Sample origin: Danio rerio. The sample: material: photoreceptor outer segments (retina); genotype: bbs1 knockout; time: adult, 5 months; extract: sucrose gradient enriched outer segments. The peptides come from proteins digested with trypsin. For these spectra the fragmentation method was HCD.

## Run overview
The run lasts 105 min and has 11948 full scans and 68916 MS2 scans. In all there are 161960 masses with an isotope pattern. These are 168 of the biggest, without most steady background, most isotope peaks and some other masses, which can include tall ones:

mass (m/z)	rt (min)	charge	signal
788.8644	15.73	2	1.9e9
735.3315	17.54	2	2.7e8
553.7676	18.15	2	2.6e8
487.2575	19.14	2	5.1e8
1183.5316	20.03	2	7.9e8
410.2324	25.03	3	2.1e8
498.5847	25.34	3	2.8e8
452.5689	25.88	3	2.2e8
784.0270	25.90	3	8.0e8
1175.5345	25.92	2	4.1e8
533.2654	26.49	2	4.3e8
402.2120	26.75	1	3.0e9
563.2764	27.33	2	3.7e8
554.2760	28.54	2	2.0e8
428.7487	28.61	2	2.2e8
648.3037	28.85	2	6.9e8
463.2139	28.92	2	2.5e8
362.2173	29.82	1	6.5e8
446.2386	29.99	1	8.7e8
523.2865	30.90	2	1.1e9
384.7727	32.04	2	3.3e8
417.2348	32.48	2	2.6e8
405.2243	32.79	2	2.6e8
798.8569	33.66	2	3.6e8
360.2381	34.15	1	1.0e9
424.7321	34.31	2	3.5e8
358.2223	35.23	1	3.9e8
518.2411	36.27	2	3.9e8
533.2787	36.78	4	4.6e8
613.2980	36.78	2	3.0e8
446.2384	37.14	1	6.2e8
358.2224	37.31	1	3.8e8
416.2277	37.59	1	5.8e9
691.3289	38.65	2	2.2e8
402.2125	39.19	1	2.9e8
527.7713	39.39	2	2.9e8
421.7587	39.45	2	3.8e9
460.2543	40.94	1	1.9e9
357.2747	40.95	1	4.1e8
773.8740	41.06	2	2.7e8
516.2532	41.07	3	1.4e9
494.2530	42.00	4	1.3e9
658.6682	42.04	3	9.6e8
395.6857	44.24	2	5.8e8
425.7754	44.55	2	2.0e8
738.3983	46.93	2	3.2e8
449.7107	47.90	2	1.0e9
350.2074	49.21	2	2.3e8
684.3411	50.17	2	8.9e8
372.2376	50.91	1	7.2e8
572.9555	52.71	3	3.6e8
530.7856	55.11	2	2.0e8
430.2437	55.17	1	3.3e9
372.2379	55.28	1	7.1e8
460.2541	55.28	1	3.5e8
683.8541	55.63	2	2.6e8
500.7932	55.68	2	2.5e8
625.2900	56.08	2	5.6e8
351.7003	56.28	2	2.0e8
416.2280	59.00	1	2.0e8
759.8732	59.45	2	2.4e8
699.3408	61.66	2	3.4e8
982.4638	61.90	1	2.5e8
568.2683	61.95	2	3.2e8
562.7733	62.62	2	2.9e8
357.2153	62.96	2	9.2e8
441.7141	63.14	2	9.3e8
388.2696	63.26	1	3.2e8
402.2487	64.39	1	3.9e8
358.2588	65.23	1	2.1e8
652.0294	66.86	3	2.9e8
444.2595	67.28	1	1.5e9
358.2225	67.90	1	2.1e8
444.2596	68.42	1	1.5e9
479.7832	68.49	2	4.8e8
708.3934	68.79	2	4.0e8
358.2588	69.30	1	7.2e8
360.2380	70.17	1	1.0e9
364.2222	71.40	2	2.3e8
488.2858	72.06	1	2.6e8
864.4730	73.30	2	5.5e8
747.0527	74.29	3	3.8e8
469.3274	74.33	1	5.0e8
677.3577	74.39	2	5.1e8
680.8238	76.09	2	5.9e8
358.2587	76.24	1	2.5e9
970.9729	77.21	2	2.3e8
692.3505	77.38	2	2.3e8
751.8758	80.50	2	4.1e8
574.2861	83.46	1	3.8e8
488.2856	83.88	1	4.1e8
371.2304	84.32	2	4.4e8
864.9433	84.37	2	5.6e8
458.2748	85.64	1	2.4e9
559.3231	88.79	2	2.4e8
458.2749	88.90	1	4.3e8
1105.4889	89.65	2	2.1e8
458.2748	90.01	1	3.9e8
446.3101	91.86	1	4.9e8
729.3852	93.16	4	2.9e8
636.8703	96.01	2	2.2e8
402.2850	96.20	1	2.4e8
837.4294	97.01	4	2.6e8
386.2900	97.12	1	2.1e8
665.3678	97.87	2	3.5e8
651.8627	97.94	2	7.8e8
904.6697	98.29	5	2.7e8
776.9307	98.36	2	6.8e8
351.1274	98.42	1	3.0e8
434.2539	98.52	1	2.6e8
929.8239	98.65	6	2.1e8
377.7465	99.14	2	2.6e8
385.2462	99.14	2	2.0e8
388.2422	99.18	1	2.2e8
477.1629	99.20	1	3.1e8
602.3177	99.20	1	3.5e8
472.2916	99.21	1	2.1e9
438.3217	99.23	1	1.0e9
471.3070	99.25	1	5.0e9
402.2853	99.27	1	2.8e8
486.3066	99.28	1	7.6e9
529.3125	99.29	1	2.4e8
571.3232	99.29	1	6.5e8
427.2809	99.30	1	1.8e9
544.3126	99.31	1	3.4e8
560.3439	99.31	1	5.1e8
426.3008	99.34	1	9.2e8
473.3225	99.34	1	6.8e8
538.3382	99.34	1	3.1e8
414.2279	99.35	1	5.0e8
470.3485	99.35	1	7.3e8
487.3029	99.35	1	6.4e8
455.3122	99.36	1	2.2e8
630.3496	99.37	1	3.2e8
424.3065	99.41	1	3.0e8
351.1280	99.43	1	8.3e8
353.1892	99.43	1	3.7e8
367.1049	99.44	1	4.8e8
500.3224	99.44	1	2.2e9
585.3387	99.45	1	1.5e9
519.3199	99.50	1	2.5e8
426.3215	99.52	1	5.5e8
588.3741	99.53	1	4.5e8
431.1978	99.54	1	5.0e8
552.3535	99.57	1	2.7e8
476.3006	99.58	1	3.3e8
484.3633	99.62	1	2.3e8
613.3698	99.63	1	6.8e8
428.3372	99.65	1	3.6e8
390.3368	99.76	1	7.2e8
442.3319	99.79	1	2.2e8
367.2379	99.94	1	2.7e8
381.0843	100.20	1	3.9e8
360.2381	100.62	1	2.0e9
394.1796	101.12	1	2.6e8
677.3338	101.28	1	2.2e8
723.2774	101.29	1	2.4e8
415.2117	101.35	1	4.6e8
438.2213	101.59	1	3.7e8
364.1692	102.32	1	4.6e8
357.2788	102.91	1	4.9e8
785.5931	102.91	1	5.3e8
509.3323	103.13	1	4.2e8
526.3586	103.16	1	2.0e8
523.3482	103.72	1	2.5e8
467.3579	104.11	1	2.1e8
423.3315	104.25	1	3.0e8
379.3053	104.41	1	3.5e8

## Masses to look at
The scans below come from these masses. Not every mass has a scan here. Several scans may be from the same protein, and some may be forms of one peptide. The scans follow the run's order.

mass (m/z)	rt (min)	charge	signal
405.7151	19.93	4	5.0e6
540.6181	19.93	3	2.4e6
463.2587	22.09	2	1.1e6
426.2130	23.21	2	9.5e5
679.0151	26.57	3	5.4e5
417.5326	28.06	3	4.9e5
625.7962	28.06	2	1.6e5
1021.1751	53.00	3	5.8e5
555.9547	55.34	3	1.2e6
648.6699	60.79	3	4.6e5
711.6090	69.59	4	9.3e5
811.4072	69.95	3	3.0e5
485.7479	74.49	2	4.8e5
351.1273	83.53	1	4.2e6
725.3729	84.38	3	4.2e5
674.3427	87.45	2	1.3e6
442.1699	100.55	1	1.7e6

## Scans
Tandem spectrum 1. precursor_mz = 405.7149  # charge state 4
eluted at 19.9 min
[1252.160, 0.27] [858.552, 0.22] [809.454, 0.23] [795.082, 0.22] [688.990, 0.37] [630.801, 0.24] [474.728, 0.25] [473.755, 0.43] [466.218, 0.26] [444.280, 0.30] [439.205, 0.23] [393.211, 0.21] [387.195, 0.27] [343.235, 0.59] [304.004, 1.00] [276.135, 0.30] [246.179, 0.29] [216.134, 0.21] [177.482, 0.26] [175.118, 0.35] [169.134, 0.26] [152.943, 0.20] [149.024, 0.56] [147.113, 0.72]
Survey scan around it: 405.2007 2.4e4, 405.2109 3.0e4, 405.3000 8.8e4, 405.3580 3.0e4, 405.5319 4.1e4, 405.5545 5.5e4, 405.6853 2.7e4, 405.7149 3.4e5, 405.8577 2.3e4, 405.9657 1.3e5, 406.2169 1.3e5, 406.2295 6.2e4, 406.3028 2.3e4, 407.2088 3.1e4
Leading candidate: KTDETVHHVETPVK
Estimated confidence: 99%
From: Microtubule-associated protein (LOC100001114, A0A8M2B9Z3)
Ions assigned: 147.113: y1 | 246.179: y2 | 343.235: y3 | 444.280: y4 | 466.218: b8-NH3(2+) | 473.755: y8(2+) | 474.728: b8(2+) | 630.801: b11-NH3(2+) | 809.454: y7

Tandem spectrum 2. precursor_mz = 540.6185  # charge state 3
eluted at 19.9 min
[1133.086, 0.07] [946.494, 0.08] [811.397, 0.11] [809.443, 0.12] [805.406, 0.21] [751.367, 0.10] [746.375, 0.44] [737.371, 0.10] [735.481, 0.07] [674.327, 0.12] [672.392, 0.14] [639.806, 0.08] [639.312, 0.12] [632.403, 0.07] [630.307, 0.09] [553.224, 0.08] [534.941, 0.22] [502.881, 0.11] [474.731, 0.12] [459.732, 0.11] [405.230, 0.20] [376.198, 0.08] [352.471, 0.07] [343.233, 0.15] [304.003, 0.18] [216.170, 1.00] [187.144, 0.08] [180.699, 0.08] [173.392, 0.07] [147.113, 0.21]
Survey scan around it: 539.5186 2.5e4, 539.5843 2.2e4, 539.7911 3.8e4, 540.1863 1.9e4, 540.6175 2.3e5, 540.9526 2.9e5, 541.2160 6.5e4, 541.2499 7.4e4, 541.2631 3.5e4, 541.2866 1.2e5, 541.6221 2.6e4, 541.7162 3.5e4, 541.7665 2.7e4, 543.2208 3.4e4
The same neutral mass as scan 1, in a different charge state and at about the same time. The peaks in common include that scan's b8(2+), y1, y3 and y7.
Leading candidate: KTDETVHHVETPVK
Estimated confidence: 90%
From: Microtubule-associated protein (LOC100001114, A0A8M2B9Z3)
Ions assigned: 147.113: y1 | 343.233: y3 | 405.230: y7(2+) | 474.731: b8(2+) | 534.941: precursor-NH3(3+) | 630.307: b11-H2O(2+) | 639.312: b11(2+) | 672.392: y6 | 674.327: b6 | 737.371: b13(2+) | 746.375: y13(2+) | 809.443: y7 | 811.397: b7

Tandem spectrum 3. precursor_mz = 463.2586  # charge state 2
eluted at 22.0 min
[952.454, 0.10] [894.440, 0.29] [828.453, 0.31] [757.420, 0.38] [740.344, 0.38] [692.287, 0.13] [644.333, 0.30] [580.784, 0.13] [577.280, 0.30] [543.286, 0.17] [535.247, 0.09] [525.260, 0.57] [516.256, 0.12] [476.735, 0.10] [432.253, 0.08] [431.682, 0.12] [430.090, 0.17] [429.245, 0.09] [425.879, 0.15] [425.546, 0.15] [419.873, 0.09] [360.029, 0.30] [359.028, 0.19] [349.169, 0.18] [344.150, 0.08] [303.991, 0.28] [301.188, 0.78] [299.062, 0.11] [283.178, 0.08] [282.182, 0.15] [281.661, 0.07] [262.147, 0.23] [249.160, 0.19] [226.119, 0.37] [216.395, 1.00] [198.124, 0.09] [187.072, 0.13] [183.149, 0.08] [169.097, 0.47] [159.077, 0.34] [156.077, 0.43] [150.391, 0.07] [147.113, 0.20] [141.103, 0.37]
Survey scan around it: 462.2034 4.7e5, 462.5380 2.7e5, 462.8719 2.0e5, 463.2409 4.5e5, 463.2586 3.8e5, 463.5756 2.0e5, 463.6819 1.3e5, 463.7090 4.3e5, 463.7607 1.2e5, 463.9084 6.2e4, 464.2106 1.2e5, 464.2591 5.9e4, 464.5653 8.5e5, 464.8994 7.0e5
Leading candidate: PALTNGAPGK
Estimated confidence: 99%
From: Microtubule-associated protein (LOC100001114, A0A8M2B9Z3)
Ions assigned: 141.103: a2 | 147.113: y1 | 169.097: b2 | 226.119: internal GAP | 282.182: b3 | 283.178: y3-H2O | 301.188: y3 | 429.245: y5 | 543.286: y6 | 644.333: y7 | 757.420: y8 | 828.453: y9

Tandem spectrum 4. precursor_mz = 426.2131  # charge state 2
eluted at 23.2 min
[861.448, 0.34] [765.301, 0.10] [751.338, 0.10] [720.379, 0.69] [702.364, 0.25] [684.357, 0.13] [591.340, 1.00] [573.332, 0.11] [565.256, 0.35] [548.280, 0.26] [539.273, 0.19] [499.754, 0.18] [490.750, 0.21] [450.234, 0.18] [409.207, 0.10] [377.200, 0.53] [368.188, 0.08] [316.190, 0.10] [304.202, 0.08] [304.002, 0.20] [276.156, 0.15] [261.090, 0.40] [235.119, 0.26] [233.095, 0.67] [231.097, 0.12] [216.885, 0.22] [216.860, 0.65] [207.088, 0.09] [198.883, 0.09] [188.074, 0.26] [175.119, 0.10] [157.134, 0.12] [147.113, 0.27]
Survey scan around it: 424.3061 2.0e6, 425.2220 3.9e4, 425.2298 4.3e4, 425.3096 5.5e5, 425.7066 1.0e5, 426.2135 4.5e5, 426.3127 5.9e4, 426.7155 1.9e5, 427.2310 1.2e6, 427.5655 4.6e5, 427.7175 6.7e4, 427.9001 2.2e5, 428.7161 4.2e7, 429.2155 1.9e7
Leading candidate: METITEK
Estimated confidence: 95%
From: Microtubule-associated protein (LOC100001114, A0A8M2B9Z3)
Ions assigned: 147.113: y1 | 231.097: internal ET | 233.095: a2 | 261.090: b2 | 276.156: y2 | 377.200: y3 | 591.340: y5 | 702.364: y6-H2O | 720.379: y6

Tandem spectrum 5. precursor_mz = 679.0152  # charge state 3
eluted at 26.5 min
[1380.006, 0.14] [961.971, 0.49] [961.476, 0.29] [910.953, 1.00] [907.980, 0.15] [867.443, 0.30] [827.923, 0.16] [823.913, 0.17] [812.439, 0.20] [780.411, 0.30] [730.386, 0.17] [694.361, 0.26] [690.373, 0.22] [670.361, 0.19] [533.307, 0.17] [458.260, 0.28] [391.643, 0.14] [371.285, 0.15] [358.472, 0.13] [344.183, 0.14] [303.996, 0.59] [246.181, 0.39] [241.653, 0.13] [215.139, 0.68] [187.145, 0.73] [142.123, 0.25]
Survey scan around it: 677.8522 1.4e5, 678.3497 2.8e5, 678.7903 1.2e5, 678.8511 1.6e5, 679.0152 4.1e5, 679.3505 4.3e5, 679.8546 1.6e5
Leading candidate: ITSSSTASTARPSSTAAPDVK
Estimated confidence: 90%
From: Microtubule-associated protein (LOC100001114, A0A8M2B9Z3)
Ions assigned: 187.145: a2 | 215.139: b2 | 246.181: y2 | 344.183: y3-NH3 | 458.260: y4 | 694.361: y14(2+) | 780.411: y16(2+) | 823.913: y17(2+) | 867.443: y18(2+) | 910.953: y19(2+) | 961.476: y20(2+) | 961.971: y20(2+) iso1

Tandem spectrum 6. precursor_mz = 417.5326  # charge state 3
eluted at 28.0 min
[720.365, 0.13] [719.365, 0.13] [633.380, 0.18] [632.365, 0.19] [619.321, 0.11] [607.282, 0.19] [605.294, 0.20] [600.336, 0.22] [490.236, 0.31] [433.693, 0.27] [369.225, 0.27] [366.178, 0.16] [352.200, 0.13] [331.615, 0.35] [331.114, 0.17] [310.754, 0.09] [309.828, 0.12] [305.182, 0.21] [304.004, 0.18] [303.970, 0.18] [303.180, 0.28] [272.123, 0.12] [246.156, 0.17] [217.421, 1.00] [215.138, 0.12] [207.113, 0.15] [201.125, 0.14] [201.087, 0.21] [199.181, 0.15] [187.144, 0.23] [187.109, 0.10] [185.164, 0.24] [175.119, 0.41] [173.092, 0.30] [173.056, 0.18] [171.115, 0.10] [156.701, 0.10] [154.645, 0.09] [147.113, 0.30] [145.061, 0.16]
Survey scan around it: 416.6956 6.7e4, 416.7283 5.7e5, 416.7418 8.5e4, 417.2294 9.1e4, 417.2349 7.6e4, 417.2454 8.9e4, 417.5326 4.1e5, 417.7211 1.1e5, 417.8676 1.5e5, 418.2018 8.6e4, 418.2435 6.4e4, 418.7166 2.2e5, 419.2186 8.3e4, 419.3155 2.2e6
Leading candidate: GDVLNM[+15.9949]HYTGK
Estimated confidence: 99%
From: peptidylprolyl isomerase (fkbp2, A9JSW0)
Ions assigned: 145.061: a2 | 147.113: y1 | 173.056: b2 | 187.109: y2-NH3 | 272.123: b3 | 305.182: y3 | 433.693: y7(2+) | 490.236: y8(2+) | 605.294: y5

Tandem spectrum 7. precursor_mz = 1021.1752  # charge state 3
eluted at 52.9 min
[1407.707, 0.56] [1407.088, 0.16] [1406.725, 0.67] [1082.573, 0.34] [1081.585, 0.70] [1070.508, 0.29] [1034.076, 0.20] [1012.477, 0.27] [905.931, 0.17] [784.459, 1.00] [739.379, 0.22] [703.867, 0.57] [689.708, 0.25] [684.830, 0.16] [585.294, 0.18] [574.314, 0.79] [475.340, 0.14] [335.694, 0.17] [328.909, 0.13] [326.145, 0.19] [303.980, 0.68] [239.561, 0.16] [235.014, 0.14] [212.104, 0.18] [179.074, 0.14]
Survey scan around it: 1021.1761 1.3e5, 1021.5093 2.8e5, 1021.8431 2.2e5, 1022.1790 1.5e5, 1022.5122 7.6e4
Leading candidate: ASGVAETQSPAAVQASEAPNNPAEPLPASTAK
Estimated confidence: 60%
From: Microtubule-associated protein (LOC100001114, A0A8M2B9Z3), if the peptide is right
Ions assigned: 212.104: internal PN | 326.145: internal PNN | 335.694: y7-NH3(2+) | 574.314: y6 | 703.867: y14(2+) | 739.379: y15(2+) | 784.459: y8 | 1070.508: b12 | 1081.585: y11 | 1406.725: y14

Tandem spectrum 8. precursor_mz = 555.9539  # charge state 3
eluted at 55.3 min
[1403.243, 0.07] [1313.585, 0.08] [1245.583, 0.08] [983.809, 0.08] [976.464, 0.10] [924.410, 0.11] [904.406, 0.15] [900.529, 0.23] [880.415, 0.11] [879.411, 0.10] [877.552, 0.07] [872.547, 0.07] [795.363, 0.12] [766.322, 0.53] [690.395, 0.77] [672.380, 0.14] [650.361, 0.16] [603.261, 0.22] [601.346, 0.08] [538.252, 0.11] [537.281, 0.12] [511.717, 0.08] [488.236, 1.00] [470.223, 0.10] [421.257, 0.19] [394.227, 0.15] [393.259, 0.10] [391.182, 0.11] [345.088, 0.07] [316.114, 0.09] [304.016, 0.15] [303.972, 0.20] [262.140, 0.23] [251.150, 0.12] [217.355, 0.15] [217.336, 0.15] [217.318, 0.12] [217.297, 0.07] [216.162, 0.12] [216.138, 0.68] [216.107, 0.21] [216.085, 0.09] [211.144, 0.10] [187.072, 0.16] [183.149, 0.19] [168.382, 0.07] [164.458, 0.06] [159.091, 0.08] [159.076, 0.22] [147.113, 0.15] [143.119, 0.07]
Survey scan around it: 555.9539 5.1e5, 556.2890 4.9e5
Leading candidate: AVLHPTAPLYDPEDK
Estimated confidence: 99%
From: Mitochondrial Rho GTPase 2 (rhot2, Q32LU1)
Ions assigned: 143.119: a2 | 147.113: y1 | 183.149: internal PL-CO | 211.144: internal PL | 251.150: internal LH | 262.140: y2 | 391.182: y3 | 393.259: a4 | 394.227: b8(2+) | 421.257: b4 | 470.223: y4-H2O | 488.236: y4 | 601.346: b6-H2O | 603.261: y5 | 672.380: b7-H2O | 690.395: b7 | 766.322: y6 | 879.411: y7 | 900.529: b9 | 976.464: y8

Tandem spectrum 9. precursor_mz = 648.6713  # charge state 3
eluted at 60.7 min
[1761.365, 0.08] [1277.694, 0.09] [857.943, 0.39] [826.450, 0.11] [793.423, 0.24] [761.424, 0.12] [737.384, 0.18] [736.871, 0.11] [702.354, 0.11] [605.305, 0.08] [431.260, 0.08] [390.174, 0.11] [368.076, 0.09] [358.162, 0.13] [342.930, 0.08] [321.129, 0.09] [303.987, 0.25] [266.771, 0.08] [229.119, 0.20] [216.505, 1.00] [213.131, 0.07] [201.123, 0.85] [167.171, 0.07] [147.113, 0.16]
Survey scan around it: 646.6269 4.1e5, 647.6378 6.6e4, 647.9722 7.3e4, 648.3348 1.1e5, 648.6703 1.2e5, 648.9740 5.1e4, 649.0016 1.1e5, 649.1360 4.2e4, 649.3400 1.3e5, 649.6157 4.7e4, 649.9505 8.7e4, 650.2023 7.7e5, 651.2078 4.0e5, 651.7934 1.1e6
Leading candidate: DLEIERPVLGM[+15.9949]NENAVK selected as M+1
Estimated confidence: 90%
From: Protein NDRG3b isoform X1 (ndrg3b, A0AC58IJ21)
Ions assigned: 147.113: y1 | 201.123: a2 | 229.119: b2 | 358.162: b3 | 431.260: y4 | 761.424: y14-CH4SO(2+) | 793.423: y14(2+) | 857.943: y15(2+)

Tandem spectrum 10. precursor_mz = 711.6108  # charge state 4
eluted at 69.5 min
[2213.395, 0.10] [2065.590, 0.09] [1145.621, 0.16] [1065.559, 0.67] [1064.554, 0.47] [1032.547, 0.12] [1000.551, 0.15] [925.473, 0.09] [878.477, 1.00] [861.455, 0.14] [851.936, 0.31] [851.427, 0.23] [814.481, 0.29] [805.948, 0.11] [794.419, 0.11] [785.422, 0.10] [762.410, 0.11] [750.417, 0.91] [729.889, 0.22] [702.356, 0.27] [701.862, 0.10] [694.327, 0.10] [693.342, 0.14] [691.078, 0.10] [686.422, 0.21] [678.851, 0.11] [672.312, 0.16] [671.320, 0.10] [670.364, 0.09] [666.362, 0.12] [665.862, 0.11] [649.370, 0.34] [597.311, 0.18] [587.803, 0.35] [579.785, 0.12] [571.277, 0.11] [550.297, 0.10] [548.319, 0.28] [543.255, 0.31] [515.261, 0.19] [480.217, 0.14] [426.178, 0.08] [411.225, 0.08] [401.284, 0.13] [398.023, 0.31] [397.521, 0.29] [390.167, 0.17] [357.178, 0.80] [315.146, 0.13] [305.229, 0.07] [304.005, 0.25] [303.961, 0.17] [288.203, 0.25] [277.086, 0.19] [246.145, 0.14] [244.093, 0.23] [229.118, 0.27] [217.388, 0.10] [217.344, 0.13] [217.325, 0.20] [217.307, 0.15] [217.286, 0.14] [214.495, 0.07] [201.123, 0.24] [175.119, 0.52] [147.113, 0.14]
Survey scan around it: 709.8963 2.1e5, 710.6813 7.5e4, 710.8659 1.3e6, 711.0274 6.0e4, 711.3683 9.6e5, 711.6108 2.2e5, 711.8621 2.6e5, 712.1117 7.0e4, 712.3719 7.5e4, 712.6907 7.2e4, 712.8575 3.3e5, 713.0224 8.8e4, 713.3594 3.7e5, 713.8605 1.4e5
Leading candidate: VPTHIVDYSENEQTDEVLREEIVK selected as M+1
Estimated confidence: 90%
From: Mitochondrial Rho GTPase 2 (rhot2, Q32LU1)
Ions assigned: 147.113: y1 | 548.319: b5 | 571.277: b10(2+) | 665.862: y11(2+) | 666.362: y11(2+) iso1 | 694.327: y17(3+) | 729.889: y12(2+) | 762.410: b7 | 794.419: y13(2+) | 851.427: y14(2+) | 851.936: y14(2+) iso1 | 925.473: b8

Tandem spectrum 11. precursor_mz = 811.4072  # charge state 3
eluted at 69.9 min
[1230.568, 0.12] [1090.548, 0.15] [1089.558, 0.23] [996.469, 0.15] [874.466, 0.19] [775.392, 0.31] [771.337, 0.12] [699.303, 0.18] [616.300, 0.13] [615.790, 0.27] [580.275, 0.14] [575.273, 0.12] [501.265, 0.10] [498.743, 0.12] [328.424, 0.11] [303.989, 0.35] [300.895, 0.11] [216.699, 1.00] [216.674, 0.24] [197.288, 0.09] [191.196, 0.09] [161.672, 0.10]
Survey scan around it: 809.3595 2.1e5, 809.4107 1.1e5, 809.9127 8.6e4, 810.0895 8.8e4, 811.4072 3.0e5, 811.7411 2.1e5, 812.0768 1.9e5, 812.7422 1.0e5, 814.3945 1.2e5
Leading candidate: SDRDPGAPSIYAINTVSIANQDK
Estimated confidence: 90%
From: Mitochondrial Rho GTPase 2 (rhot2, Q32LU1)
Ions assigned: 498.743: b10(2+) | 575.273: y5 | 580.275: b11(2+) | 615.790: b12(2+) | 699.303: b7 | 775.392: y7 | 874.466: y8 | 996.469: b10 | 1089.558: y10 | 1230.568: b12

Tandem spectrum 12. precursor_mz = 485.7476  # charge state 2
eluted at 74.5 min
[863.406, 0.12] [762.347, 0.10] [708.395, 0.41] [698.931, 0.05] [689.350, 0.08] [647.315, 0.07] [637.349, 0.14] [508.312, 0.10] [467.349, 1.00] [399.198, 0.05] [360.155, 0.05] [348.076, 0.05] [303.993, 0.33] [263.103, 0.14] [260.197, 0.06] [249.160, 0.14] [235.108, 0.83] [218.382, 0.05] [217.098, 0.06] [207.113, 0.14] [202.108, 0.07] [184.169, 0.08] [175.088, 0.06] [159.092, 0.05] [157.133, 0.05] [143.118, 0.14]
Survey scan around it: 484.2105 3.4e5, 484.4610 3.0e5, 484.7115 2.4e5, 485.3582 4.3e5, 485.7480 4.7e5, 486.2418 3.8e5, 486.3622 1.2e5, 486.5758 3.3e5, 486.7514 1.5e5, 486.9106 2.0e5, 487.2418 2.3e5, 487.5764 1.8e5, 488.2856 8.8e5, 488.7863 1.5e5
Leading candidate: DFAETFLK
Estimated confidence: 98%
From: Dehydrogenase/reductase SDR family member 13a.3 isoform X1 (dhrs13a.3, A0AC58HAV8)
Ions assigned: 235.108: a2 | 260.197: y2 | 263.103: b2 | 508.312: y4 | 708.395: y6

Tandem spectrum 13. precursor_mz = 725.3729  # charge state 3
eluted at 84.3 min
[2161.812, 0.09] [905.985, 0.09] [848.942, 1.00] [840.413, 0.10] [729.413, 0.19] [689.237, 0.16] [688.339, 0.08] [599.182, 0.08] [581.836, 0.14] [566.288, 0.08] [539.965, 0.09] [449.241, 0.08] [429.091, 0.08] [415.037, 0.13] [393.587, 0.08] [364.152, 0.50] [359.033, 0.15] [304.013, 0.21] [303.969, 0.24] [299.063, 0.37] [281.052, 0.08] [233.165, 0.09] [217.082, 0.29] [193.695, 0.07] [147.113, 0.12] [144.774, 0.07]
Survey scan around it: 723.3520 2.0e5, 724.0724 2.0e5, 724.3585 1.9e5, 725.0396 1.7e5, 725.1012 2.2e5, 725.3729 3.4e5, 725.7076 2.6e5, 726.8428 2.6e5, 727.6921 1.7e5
Leading candidate: TDFIPLLDNDGKDPGTVVEK selected as M+1
Estimated confidence: 90%
From: Microtubule-associated protein (LOC100001114, A0A8M2B9Z3)
Ions assigned: 147.113: y1 | 217.082: b2 | 364.152: b3 | 729.413: y7 | 840.413: y16-NH3(2+) | 848.942: y16(2+)

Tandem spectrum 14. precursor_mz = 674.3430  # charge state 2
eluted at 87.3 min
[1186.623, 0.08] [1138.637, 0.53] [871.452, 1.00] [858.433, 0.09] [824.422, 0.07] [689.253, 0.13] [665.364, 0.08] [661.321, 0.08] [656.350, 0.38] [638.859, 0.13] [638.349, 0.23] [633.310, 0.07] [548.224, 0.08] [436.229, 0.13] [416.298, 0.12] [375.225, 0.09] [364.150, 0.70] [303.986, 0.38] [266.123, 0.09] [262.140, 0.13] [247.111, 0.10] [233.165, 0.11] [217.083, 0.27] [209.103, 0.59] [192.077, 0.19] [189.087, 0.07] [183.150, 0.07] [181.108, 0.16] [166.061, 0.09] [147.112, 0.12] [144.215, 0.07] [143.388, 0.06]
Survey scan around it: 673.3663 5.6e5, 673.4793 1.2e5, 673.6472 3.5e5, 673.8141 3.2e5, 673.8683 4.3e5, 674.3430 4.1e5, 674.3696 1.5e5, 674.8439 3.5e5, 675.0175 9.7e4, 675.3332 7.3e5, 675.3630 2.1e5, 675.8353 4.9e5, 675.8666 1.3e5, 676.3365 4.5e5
Leading candidate: TDFIPLLDNDGK
Estimated confidence: 99%
From: Microtubule-associated protein (LOC100001114, A0A8M2B9Z3)
Ions assigned: 147.112: y1 | 189.087: a2 | 217.083: b2 | 364.150: b3 | 436.229: y8(2+) | 548.224: y5 | 661.321: y6 | 871.452: y8

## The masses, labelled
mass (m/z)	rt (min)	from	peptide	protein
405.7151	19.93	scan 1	KTDETVHHVETPVK	Microtubule-associated protein (A0A8M2B9Z3)
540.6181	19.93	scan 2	KTDETVHHVETPVK	Microtubule-associated protein (A0A8M2B9Z3)
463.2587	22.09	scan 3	PALTNGAPGK	Microtubule-associated protein (A0A8M2B9Z3)
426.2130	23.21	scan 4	METITEK	Microtubule-associated protein (A0A8M2B9Z3)
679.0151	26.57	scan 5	ITSSSTASTARPSSTAAPDVK	Microtubule-associated protein (A0A8M2B9Z3)
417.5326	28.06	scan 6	GDVLNM[+15.9949]HYTGK	fkbp2
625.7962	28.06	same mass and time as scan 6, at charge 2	GDVLNM[+15.9949]HYTGK	fkbp2
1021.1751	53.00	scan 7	ASGVAETQSPAAVQASEAPNNPAEPLPASTAK (uncertain)	Microtubule-associated protein (A0A8M2B9Z3), if the peptide is right
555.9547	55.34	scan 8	AVLHPTAPLYDPEDK	rhot2
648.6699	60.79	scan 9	DLEIERPVLGM[+15.9949]NENAVK selected as M+1	ndrg3b
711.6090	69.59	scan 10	VPTHIVDYSENEQTDEVLREEIVK selected as M+1	rhot2
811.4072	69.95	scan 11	SDRDPGAPSIYAINTVSIANQDK	rhot2
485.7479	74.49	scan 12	DFAETFLK	dhrs13a.3
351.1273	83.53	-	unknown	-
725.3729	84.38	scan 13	TDFIPLLDNDGKDPGTVVEK selected as M+1	Microtubule-associated protein (A0A8M2B9Z3)
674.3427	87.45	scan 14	TDFIPLLDNDGK	Microtubule-associated protein (A0A8M2B9Z3)
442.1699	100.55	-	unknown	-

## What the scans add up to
- Scans 1, 2, 3, 4, 5, 13 and 14: 6 peptides of Microtubule-associated protein (LOC100001114, A0A8M2B9Z3). These scans cover residues 46-65, 605-611, 637-650, 771-780 and 1013-1033 of its 1219 residues. Scan 7 may belong here too.
- Scans 8, 10 and 11: 3 peptides of Mitochondrial Rho GTPase 2 (rhot2, Q32LU1). These scans cover residues 51-74, 165-179 and 446-468 of its 617 residues.